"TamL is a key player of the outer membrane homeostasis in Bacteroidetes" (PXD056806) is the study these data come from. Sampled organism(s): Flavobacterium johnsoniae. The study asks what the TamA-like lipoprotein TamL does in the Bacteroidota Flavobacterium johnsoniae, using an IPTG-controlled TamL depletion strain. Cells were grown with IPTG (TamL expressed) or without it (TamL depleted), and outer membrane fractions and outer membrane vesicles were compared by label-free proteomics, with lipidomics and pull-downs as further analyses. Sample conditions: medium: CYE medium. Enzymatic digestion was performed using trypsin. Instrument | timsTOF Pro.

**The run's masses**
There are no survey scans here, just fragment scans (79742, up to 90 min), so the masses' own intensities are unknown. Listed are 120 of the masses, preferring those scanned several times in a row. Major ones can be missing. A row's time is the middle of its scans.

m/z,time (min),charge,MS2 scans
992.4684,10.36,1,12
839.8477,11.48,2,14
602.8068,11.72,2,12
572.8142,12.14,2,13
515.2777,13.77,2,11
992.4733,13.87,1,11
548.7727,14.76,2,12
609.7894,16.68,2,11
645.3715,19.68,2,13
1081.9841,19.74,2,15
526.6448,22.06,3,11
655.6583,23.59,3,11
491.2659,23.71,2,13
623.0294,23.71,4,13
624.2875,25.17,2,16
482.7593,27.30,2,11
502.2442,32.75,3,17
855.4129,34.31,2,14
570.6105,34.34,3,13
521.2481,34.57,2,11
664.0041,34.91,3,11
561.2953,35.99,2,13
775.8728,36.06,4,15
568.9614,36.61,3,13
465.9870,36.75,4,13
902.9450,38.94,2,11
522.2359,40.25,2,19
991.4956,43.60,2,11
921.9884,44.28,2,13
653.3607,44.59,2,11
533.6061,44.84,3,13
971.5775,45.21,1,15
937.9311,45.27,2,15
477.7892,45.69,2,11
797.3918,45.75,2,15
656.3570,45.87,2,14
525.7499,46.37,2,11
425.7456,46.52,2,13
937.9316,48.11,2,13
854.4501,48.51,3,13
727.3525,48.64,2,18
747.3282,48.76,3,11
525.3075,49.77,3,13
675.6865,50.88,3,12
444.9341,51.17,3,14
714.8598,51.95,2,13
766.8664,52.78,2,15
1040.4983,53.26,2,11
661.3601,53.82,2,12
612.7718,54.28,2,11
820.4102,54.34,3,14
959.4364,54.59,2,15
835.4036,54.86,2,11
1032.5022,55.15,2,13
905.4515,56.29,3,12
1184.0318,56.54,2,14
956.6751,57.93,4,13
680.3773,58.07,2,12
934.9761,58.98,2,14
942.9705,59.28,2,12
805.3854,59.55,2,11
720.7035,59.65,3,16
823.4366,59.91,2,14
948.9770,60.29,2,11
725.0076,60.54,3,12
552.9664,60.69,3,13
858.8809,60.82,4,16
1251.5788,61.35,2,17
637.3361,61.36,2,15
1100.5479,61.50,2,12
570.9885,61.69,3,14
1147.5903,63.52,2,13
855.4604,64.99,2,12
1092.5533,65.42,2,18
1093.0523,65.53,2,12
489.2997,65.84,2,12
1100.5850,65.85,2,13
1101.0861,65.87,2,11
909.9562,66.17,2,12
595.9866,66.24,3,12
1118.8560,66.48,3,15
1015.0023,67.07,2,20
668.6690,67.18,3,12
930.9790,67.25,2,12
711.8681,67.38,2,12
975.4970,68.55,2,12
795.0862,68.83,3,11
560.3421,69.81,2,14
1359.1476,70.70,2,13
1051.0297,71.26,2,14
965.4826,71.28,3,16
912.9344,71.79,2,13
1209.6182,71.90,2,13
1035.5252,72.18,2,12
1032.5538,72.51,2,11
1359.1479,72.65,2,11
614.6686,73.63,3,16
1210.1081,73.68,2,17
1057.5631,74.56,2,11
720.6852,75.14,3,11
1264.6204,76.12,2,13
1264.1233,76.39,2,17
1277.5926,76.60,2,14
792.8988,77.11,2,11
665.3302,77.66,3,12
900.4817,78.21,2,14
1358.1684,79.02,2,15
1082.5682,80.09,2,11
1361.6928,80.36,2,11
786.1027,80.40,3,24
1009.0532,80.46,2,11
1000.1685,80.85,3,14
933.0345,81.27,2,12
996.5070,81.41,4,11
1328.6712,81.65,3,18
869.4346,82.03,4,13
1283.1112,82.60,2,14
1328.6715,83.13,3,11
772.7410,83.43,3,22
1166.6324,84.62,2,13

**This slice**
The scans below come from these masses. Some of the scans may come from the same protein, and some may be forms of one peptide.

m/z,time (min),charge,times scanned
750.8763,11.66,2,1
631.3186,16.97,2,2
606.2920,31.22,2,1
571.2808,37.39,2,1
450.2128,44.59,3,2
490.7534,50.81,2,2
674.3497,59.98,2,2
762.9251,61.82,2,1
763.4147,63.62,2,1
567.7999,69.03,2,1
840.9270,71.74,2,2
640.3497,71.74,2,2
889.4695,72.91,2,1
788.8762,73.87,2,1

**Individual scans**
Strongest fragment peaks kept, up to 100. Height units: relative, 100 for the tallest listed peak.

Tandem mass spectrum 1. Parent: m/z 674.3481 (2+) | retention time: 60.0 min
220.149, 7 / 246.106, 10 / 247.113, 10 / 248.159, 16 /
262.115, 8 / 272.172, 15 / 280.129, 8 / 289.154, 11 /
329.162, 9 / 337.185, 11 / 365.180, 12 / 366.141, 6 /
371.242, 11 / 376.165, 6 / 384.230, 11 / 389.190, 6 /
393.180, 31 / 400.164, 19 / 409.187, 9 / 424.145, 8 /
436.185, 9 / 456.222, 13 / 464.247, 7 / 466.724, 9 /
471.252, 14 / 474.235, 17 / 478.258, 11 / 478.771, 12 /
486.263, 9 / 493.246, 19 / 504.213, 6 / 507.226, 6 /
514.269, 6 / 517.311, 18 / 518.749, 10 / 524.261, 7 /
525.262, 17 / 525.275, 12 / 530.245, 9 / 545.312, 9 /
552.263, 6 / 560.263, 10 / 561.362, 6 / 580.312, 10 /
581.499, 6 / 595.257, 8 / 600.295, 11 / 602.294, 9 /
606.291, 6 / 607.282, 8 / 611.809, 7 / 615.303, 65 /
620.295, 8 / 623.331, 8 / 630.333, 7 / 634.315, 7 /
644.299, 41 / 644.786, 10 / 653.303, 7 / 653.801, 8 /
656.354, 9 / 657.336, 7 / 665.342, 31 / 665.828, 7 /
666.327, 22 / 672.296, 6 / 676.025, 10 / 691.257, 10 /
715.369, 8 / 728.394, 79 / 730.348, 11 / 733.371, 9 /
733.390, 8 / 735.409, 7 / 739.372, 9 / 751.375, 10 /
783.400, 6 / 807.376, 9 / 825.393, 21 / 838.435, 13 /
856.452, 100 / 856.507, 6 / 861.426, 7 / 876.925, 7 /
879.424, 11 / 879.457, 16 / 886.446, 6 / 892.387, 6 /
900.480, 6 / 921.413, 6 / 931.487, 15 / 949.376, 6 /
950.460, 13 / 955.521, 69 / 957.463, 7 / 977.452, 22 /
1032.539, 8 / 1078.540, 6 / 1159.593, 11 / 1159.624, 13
Leading candidate: STGFVQLEDVPR [very high]
Source protein: Cell shape-determining protein MreC (SAMN05444388_101485, A0A1M5GN29)
Fragment annotation:
m/z 272.172: y2
m/z 371.242: y3
m/z 486.263: y4
m/z 615.303: y5
m/z 728.394: y6
m/z 856.452: y7
m/z 955.521: y8
m/z 478.258: y8 2+
m/z 1159.624: y10
m/z 580.312: y10 2+
m/z 246.106: b3
m/z 393.180: b4
m/z 620.295: b6
m/z 733.390: b7
m/z 977.452: b9
m/z 838.435: y7-H2O
m/z 474.235: b5-H2O
m/z 602.294: b6-H2O
m/z 715.369: b7-H2O
m/z 365.180: a4
m/z 665.342: parent-H2O 2+
m/z 665.828: parent-NH3 2+

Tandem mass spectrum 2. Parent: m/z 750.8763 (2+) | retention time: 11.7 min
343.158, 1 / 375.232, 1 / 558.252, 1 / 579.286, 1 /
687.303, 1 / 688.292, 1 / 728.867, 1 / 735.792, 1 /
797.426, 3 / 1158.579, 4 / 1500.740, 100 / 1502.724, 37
Leading candidate: LNDNTEPGRETVR [high]
Source protein: Asparagine--tRNA ligase (asnC, A5FME6)
Fragment annotation:
m/z 375.232: y3
m/z 1158.579: y10
m/z 343.158: b3
m/z 558.252: b5
m/z 687.303: b6
m/z 797.426: y7-NH3
m/z 1500.740: parent

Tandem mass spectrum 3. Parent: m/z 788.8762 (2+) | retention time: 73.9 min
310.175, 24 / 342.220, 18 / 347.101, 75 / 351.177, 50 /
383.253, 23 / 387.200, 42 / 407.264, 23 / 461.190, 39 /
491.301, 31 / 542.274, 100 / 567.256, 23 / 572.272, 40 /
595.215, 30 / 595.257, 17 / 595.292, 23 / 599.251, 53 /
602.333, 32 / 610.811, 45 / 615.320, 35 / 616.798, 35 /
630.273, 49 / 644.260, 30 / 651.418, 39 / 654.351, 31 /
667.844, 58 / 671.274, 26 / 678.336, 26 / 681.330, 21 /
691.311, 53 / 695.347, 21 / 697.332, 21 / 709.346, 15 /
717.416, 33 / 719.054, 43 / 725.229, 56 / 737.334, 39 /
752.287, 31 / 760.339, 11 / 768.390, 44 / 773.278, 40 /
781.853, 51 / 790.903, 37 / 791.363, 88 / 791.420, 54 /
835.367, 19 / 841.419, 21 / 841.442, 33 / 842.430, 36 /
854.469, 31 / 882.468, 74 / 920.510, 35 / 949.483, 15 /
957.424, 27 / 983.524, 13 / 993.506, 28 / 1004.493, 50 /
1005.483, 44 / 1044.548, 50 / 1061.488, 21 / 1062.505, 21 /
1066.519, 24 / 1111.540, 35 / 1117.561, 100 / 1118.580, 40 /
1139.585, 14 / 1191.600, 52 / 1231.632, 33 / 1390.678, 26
Leading candidate: DAC[+57.0215]LLYFQQFSGK [high]
Source protein: Xylan alpha-1,2-glucuronidase (Fjoh_1993, A5FIE2)
Fragment annotation:
m/z 841.419: y7
m/z 1004.493: y8
m/z 1117.561: y9
m/z 1390.678: y11
m/z 347.101: b3

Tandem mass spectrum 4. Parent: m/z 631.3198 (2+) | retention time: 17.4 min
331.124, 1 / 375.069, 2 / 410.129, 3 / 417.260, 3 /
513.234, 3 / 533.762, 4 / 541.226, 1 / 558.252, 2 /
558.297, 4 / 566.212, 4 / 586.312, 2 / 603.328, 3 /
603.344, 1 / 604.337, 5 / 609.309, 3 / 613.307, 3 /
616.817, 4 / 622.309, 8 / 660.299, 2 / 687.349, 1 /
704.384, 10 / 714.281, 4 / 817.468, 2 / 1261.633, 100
Leading candidate: unknown

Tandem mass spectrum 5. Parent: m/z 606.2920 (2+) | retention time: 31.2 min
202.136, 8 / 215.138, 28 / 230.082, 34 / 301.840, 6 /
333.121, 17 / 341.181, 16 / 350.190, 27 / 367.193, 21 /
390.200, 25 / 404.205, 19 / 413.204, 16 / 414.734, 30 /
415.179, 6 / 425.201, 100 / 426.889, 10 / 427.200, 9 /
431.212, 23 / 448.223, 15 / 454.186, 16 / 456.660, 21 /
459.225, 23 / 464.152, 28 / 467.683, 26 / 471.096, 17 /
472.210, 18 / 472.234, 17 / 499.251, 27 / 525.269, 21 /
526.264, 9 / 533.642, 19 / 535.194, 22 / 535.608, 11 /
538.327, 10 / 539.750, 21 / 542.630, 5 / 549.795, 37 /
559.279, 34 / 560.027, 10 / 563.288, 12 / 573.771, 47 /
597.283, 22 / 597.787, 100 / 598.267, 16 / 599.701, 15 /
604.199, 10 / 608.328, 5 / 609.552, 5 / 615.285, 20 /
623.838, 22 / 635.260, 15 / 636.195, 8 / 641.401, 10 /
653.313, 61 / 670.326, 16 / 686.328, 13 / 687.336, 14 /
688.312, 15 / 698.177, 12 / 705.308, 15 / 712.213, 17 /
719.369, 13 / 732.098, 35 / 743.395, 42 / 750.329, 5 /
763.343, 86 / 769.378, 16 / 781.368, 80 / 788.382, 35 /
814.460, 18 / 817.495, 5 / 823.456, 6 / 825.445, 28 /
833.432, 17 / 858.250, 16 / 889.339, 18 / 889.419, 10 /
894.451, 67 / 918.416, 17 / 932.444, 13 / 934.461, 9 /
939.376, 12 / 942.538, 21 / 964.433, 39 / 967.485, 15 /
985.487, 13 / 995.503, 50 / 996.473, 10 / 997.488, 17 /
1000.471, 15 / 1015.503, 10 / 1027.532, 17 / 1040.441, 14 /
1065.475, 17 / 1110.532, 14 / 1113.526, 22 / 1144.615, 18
Leading candidate: TDTIQEVYDK [very high]
Source protein: Uncharacterized conserved protein, DUF58 family, contains vWF domain (SAMN05444388_10635, A0A1M7C4R7)
Fragment annotation:
m/z 425.201: y3
m/z 653.313: y5
m/z 781.368: y6
m/z 894.451: y7
m/z 995.503: y8
m/z 1110.532: y9
m/z 431.212: b4
m/z 559.279: b5
m/z 688.312: b6
m/z 1065.475: b9
m/z 413.204: b4-H2O
m/z 769.378: b7-H2O
m/z 932.444: b8-H2O
m/z 597.283: parent-H2O 2+
m/z 597.787: parent-NH3 2+

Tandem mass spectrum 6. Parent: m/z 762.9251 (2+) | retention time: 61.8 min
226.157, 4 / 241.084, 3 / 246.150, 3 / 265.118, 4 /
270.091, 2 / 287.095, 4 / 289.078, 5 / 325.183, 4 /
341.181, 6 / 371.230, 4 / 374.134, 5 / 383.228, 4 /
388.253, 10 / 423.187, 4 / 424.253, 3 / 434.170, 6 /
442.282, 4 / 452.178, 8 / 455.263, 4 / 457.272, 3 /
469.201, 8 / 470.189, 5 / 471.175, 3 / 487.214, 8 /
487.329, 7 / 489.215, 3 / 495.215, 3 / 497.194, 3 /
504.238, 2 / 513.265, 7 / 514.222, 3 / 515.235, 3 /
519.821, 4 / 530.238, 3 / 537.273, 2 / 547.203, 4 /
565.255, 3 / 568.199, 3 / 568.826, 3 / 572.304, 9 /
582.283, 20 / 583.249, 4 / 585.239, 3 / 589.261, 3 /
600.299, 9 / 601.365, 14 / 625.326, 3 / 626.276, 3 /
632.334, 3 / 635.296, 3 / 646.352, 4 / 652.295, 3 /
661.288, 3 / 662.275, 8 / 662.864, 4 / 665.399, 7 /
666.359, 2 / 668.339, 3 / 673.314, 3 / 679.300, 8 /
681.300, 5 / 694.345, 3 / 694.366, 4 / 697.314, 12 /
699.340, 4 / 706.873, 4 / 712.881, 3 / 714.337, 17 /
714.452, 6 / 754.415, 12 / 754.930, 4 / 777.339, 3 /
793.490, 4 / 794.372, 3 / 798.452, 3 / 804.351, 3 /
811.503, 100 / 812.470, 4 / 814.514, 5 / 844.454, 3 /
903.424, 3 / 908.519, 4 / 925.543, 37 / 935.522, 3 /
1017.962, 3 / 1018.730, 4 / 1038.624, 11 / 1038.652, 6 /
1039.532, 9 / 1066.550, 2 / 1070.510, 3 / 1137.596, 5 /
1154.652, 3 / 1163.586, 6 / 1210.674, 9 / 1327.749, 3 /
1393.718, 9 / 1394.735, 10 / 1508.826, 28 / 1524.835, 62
Leading candidate: LSNGDLNPINVQIK [very high]
Source protein: Uncharacterized conserved protein, DUF58 family, contains vWF domain (SAMN05444388_10635, A0A1M7C4R7)
Fragment annotation:
m/z 388.253: y3
m/z 487.329: y4
m/z 601.365: y5
m/z 714.452: y6
m/z 811.503: y7
m/z 925.543: y8
m/z 1038.624: y9
m/z 519.821: y9 2+
m/z 1210.674: y11
m/z 662.864: y12 2+
m/z 487.214: b5
m/z 600.299: b6
m/z 714.337: b7
m/z 1137.596: b11
m/z 371.230: y3-NH3
m/z 908.519: y8-NH3
m/z 568.826: y10-NH3 2+
m/z 1393.718: y13-H2O
m/z 1394.735: y13-NH3
m/z 469.201: b5-H2O
m/z 470.189: b5-NH3
m/z 582.283: b6-H2O
m/z 697.314: b7-NH3
m/z 794.372: b8-NH3
m/z 572.304: a6
m/z 754.415: parent-NH3 2+
m/z 1524.835: parent
m/z 424.253: PINV internal
m/z 455.263: INVQ internal
m/z 665.399: PINVQI internal

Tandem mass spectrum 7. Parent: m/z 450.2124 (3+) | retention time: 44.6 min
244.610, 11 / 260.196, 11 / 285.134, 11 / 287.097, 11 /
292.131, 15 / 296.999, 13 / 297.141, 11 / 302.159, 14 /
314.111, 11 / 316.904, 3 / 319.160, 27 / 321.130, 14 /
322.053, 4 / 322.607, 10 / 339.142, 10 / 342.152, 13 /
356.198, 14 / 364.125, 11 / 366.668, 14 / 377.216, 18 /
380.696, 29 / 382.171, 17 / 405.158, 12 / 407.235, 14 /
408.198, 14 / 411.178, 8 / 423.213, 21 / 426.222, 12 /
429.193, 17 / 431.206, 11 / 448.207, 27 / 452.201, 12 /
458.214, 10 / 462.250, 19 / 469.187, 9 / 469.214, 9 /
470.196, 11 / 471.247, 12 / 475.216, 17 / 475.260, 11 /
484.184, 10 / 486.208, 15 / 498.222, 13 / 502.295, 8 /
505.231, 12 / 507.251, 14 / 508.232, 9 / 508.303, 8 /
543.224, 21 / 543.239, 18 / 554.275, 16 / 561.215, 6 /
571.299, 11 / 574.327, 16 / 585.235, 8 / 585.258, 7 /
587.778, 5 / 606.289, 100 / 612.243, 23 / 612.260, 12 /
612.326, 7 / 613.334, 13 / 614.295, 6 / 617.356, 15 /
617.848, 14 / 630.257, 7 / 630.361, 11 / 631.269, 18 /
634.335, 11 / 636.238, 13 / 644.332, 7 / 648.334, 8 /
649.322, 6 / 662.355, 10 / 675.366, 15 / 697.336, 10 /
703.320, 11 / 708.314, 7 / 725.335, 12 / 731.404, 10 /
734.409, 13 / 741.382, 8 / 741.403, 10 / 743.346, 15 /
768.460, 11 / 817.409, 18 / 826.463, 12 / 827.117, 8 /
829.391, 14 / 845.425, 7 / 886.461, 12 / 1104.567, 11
Leading candidate: SNHFGSLTWDGK [very high]
Source protein: Cell shape-determining protein MreC (SAMN05444388_101485, A0A1M5GN29)
Fragment annotation:
m/z 319.160: y3
m/z 505.231: y4
m/z 606.289: y5
m/z 339.142: b3
m/z 486.208: b4
m/z 543.224: b5
m/z 630.257: b6
m/z 743.346: b7
m/z 244.610: y4-NH3 2+
m/z 845.425: y8-H2O
m/z 423.213: y8-H2O 2+
m/z 321.130: b3-H2O
m/z 469.187: b4-NH3
m/z 612.260: b6-H2O
m/z 725.335: b7-H2O
m/z 458.214: a4
m/z 342.152: HFG internal

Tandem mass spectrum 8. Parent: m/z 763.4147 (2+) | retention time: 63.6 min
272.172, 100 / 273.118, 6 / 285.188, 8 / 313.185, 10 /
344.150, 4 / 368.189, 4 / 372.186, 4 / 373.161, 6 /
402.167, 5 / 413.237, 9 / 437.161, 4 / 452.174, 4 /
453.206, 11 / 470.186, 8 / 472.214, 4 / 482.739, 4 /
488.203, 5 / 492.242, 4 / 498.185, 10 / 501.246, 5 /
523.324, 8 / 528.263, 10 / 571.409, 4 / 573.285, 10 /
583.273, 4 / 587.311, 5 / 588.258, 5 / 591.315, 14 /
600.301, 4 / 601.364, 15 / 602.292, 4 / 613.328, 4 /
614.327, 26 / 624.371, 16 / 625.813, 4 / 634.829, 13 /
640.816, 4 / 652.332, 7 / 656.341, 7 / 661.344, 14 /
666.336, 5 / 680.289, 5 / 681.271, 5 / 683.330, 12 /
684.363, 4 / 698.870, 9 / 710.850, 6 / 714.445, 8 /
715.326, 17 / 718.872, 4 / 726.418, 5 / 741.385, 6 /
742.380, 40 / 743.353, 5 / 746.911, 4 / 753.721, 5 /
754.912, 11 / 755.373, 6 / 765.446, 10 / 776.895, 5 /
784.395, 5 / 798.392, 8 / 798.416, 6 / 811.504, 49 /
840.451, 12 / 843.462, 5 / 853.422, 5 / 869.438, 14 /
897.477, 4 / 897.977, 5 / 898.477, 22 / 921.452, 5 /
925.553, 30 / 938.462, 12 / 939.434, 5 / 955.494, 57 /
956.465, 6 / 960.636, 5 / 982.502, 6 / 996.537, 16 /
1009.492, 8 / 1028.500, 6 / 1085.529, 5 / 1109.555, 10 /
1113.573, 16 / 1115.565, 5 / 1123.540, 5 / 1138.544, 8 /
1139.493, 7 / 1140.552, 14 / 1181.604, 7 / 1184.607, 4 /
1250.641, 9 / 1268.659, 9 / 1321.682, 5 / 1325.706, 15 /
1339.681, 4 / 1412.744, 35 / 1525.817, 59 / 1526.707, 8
Compared with scan 6, the neutral mass is about 0.98 Da heavier. The peaks in common include scan 6's y5, y6, y7 and y8. Shifted by that mass: scan 6's b5 to 488.203, b7 to 715.326.
Leading candidate: LSN[+0.9840]GDLNPINVQIK [very high]
Source protein: Uncharacterized conserved protein, DUF58 family, contains vWF domain (SAMN05444388_10635, A0A1M7C4R7)
Fragment annotation:
m/z 601.364: y5
m/z 714.445: y6
m/z 811.504: y7
m/z 925.553: y8
m/z 1325.706: y12
m/z 1412.744: y13
m/z 488.203: b5
m/z 715.326: b7
m/z 470.186: b5-H2O
m/z 583.273: b6-H2O
m/z 754.912: parent-NH3 2+
m/z 1525.817: parent

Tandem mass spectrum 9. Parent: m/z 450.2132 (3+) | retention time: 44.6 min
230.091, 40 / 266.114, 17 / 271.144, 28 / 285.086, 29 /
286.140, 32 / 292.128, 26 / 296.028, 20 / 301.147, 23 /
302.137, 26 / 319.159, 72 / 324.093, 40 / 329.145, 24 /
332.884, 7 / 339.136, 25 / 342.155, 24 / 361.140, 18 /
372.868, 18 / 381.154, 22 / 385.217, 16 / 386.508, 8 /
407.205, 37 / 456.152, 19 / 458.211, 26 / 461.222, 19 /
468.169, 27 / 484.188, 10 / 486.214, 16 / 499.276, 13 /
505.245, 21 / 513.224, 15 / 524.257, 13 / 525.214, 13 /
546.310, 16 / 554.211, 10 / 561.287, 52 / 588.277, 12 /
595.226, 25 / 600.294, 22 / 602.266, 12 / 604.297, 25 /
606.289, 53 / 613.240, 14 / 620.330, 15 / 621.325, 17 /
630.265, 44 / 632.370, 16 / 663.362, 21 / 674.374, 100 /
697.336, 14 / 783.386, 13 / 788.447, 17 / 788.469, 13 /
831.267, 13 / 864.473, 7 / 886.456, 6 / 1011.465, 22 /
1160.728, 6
Same precursor as scan 7 and at about the same time. Recurring here: that scan's b3, b4, b6, y3 and y5.
Leading candidate: SNHFGSLTWDGK [very high]
Source protein: Cell shape-determining protein MreC (SAMN05444388_101485, A0A1M5GN29)
Fragment annotation:
m/z 319.159: y3
m/z 505.245: y4
m/z 606.289: y5
m/z 339.136: b3
m/z 486.214: b4
m/z 630.265: b6
m/z 301.147: y3-H2O
m/z 302.137: y3-NH3
m/z 588.277: y5-H2O
m/z 525.214: b5-H2O
m/z 613.240: b6-NH3
m/z 602.266: a6
m/z 292.128: FGS internal
m/z 342.155: HFG internal

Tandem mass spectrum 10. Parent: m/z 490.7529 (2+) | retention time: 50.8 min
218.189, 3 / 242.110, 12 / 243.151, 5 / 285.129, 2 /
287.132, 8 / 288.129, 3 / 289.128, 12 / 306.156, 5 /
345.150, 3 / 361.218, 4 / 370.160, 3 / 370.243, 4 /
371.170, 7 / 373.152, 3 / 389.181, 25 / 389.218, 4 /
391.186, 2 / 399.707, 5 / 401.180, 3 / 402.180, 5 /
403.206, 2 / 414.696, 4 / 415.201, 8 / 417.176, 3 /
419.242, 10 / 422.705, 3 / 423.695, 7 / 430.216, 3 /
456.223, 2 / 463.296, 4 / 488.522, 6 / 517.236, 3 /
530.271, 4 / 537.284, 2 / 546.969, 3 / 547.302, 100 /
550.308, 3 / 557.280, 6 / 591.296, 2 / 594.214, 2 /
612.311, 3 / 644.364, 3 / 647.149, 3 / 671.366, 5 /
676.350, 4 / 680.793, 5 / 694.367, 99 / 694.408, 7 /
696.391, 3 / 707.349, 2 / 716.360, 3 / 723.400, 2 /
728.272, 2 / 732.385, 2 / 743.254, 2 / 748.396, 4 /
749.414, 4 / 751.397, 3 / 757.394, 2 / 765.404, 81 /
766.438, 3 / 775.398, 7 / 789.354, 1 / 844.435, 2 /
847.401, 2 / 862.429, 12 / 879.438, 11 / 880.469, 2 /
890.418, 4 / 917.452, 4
Leading candidate: TNAFGAIMR [very high]
Source protein: Asparagine--tRNA ligase (asnC, A5FME6)
Fragment annotation:
m/z 306.156: y2
m/z 419.242: y3
m/z 547.302: y5
m/z 694.367: y6
m/z 765.404: y7
m/z 879.438: y8
m/z 287.132: b3
m/z 289.128: y2-NH3
m/z 530.271: y5-NH3
m/z 748.396: y7-NH3
m/z 862.429: y8-NH3
m/z 417.176: b4-NH3
m/z 789.354: b8-NH3
m/z 389.218: FGAI internal

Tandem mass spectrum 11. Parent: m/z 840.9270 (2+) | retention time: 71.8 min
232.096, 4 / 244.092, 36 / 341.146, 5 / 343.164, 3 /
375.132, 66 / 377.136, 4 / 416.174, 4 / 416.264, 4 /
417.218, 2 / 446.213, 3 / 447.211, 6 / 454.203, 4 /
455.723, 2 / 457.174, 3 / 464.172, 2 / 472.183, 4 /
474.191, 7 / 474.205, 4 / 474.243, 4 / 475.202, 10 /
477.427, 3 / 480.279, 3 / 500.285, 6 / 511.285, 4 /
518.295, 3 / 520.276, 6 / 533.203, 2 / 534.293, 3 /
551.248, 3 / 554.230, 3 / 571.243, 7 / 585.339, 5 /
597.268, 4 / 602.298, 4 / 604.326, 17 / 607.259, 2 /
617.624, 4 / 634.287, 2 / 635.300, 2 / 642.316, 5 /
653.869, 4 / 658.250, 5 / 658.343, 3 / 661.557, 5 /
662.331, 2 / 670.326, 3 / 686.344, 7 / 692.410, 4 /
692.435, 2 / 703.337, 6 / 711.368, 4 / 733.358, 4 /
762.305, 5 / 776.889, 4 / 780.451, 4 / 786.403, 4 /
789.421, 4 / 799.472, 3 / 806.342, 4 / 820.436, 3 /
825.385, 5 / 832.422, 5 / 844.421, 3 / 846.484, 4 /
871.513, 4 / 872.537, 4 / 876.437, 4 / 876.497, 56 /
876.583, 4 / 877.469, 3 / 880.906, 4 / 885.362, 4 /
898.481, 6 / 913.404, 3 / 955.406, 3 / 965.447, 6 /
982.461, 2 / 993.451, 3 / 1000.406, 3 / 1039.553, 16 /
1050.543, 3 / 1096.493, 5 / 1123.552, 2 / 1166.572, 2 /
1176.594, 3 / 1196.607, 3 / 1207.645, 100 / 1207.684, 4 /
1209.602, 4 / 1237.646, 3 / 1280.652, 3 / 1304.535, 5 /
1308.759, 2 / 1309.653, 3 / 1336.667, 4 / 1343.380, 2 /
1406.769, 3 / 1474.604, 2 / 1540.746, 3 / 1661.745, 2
Leading candidate: DQMVPAYPSYIQLR [very high]
Source protein: Uncharacterized conserved protein, DUF58 family, contains vWF domain (SAMN05444388_10635, A0A1M7C4R7)
Fragment annotation:
m/z 416.264: y3
m/z 692.410: y5
m/z 876.497: y7
m/z 1039.553: y8
m/z 520.276: y8 2+
m/z 1207.645: y10
m/z 604.326: y10 2+
m/z 653.869: y11 2+
m/z 244.092: b2
m/z 375.132: b3
m/z 474.205: b4
m/z 511.285: y8-H2O 2+
m/z 457.174: b4-NH3
m/z 554.230: b5-NH3
m/z 832.422: parent-NH3 2+
m/z 518.295: YIQL internal

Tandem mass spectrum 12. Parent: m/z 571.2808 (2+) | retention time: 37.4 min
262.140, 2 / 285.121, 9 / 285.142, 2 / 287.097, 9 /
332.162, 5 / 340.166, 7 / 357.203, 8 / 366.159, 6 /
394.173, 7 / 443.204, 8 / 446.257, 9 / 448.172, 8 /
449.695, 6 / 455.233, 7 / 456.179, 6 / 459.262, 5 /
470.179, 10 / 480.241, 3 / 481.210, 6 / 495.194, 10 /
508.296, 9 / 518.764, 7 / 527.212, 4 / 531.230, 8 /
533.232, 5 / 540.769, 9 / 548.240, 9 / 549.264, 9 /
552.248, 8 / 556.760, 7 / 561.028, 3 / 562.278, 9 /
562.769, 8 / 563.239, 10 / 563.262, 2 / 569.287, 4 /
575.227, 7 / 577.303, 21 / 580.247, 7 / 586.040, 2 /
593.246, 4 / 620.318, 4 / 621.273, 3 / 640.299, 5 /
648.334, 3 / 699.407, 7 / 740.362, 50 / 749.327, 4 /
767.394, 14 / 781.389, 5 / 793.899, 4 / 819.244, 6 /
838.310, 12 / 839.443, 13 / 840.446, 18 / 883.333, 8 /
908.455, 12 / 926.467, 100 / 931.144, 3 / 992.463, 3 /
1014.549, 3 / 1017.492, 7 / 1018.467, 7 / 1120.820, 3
Leading candidate: SQSVYMAIDK [very high]
Source protein: Uncharacterized conserved protein, DUF58 family, contains vWF domain (SAMN05444388_10635, A0A1M7C4R7)
Fragment annotation:
m/z 262.140: y2
m/z 446.257: y4
m/z 577.303: y5
m/z 740.362: y6
m/z 839.443: y7
m/z 926.467: y8
m/z 908.455: y8-H2O
m/z 518.764: y9-H2O 2+
m/z 285.121: b3-H2O
m/z 548.240: b5-NH3
m/z 749.327: b7-H2O
m/z 562.278: parent-H2O 2+
m/z 562.769: parent-NH3 2+
m/z 481.210: SVYM internal

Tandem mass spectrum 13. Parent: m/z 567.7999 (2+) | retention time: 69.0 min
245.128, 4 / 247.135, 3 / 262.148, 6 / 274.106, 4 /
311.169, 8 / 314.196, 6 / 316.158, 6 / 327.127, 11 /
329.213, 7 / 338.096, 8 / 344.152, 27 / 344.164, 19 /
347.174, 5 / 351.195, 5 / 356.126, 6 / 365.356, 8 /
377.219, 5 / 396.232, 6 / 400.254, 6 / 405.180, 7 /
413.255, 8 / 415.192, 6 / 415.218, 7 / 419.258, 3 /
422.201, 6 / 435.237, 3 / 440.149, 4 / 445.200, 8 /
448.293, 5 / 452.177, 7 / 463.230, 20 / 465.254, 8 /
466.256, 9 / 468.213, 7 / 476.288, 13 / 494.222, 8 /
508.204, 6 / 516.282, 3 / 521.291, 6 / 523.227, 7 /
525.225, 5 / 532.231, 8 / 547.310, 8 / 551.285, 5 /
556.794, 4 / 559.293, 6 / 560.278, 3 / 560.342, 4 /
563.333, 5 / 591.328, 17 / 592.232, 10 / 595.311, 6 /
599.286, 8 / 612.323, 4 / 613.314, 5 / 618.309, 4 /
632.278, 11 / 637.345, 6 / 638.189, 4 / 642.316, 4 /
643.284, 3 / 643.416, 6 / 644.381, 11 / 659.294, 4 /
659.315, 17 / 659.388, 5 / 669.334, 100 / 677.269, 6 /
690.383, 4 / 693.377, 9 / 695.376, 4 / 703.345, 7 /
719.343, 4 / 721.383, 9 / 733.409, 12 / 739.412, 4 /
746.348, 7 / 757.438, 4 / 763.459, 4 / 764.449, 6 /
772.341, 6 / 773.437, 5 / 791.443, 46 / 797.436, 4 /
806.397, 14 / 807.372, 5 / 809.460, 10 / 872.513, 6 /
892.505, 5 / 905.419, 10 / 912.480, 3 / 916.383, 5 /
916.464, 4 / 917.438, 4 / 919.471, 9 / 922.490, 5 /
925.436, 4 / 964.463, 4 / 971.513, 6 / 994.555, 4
Leading candidate: SLKFPFAPGNG [high]
Source protein: Xylan alpha-1,2-glucuronidase (Fjoh_1993, A5FIE2)
Fragment annotation:
m/z 344.152: y4
m/z 415.192: y5
m/z 659.315: y7
m/z 806.397: y8
m/z 329.213: b3
m/z 476.288: b4
m/z 791.443: b7
m/z 396.232: b7 2+
m/z 327.127: y4-NH3
m/z 917.438: y9-NH3
m/z 773.437: b7-H2O
m/z 448.293: a4
m/z 559.293: parent-NH3 2+

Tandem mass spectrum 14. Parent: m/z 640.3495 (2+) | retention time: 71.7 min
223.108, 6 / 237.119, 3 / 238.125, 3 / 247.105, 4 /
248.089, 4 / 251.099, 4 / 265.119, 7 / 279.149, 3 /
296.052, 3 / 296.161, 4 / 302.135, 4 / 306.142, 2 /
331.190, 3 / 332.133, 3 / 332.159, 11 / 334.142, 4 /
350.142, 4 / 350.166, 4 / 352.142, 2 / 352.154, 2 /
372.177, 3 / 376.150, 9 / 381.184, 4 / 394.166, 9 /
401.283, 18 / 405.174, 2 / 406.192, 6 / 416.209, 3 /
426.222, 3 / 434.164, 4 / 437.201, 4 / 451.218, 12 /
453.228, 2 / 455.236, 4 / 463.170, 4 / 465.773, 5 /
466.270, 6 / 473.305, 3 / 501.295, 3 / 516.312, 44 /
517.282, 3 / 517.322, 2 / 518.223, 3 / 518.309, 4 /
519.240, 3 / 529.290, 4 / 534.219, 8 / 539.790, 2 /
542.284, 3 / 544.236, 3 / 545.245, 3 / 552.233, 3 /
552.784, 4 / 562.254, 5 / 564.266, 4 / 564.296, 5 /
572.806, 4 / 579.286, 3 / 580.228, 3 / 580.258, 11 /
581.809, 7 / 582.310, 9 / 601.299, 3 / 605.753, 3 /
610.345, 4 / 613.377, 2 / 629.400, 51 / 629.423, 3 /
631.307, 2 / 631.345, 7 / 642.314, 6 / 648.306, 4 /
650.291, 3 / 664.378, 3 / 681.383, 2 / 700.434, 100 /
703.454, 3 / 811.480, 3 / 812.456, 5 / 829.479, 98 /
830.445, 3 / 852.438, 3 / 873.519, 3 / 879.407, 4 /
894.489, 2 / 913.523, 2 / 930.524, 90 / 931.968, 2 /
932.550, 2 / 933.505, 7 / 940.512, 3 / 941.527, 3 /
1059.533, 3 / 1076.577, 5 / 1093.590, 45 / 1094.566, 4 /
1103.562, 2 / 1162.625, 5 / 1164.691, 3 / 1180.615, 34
Leading candidate: VSYTEAIDILR [very high]
Source protein: Asparagine--tRNA ligase (asnC, A5FME6)
Fragment annotation:
m/z 401.283: y3
m/z 516.312: y4
m/z 629.400: y5
m/z 700.434: y6
m/z 829.479: y7
m/z 930.524: y8
m/z 465.773: y8 2+
m/z 1093.590: y9
m/z 1180.615: y10
m/z 350.166: b3
m/z 451.218: b4
m/z 580.258: b5
m/z 879.407: b8
m/z 811.480: y7-H2O
m/z 812.456: y7-NH3
m/z 1076.577: y9-NH3
m/z 1162.625: y10-H2O
m/z 581.809: y10-H2O 2+
m/z 582.310: y10-NH3 2+
m/z 332.159: b3-H2O
m/z 562.254: b5-H2O
m/z 631.345: parent-H2O 2+
m/z 247.105: YT-H2O internal
m/z 265.119: YT internal
m/z 302.135: TEA internal

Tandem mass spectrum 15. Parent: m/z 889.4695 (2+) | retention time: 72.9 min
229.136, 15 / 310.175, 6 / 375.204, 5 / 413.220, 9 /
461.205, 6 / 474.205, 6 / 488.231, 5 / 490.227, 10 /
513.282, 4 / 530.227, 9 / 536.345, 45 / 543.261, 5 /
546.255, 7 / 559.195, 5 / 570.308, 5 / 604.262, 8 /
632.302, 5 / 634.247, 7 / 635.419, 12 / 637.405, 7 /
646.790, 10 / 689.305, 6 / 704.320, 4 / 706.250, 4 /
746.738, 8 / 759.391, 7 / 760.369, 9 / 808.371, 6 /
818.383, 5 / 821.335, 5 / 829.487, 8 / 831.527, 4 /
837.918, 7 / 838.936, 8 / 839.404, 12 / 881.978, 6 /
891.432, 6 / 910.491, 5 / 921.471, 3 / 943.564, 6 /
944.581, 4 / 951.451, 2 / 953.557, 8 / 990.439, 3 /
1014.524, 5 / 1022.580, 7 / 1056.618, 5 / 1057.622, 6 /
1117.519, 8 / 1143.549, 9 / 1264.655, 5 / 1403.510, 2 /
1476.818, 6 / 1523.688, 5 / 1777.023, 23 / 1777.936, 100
Leading candidate: LFNDMTNLGHVYIIK [very high]
Source protein: Cell shape-determining protein MreC (SAMN05444388_101485, A0A1M5GN29)
Fragment annotation:
m/z 536.345: y4
m/z 635.419: y5
m/z 829.487: y7
m/z 1056.618: y9
m/z 759.391: y13 2+
m/z 375.204: b3
m/z 490.227: b4
m/z 704.320: b6-H2O
m/z 1777.936: parent
m/z 1057.622: y9 isotope

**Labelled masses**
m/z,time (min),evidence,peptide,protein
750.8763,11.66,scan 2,LNDNTEPGRETVR,asnC
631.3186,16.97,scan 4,unknown,-
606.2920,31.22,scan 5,TDTIQEVYDK,"Uncharacterized conserved protein, DUF58 family, contains vWF domain (A0A1M7C4R7)"
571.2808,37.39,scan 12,SQSVYMAIDK,"Uncharacterized conserved protein, DUF58 family, contains vWF domain (A0A1M7C4R7)"
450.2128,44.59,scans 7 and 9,SNHFGSLTWDGK,Cell shape-determining protein MreC (A0A1M5GN29)
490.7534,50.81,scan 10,TNAFGAIMR,asnC
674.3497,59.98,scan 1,STGFVQLEDVPR,Cell shape-determining protein MreC (A0A1M5GN29)
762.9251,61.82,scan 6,LSNGDLNPINVQIK,"Uncharacterized conserved protein, DUF58 family, contains vWF domain (A0A1M7C4R7)"
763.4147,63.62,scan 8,LSN[+0.9840]GDLNPINVQIK,"Uncharacterized conserved protein, DUF58 family, contains vWF domain (A0A1M7C4R7)"
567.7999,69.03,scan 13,SLKFPFAPGNG,"Xylan alpha-1,2-glucuronidase (A5FIE2)"
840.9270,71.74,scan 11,DQMVPAYPSYIQLR,"Uncharacterized conserved protein, DUF58 family, contains vWF domain (A0A1M7C4R7)"
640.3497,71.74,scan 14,VSYTEAIDILR,asnC
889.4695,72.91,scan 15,LFNDMTNLGHVYIIK,Cell shape-determining protein MreC (A0A1M5GN29)
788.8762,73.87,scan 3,DAC[+57.0215]LLYFQQFSGK,"Xylan alpha-1,2-glucuronidase (A5FIE2)"

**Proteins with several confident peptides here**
- Scans 1, 7, 9 and 15: 3 peptides of Cell shape-determining protein MreC (SAMN05444388_101485, A0A1M5GN29). These scans cover residues 174-197 and 243-257 of its 276 residues.
- Scans 2, 10 and 14: 3 peptides of Asparagine--tRNA ligase (asnC, A5FME6). These scans cover residues 124-132, 317-327 and 381-393 of its 481 residues.
- Scans 3 and 13: 2 peptides of Xylan alpha-1,2-glucuronidase (Fjoh_1993, A5FIE2). These scans cover residues 677-689 and 707-717 of its 717 residues.
- Scans 5, 6, 8, 11 and 12: 4 peptides of Uncharacterized conserved protein, DUF58 family, contains vWF domain (SAMN05444388_10635, A0A1M7C4R7). These scans cover residues 72-85, 160-173, 237-246 and 385-394 of its 443 residues.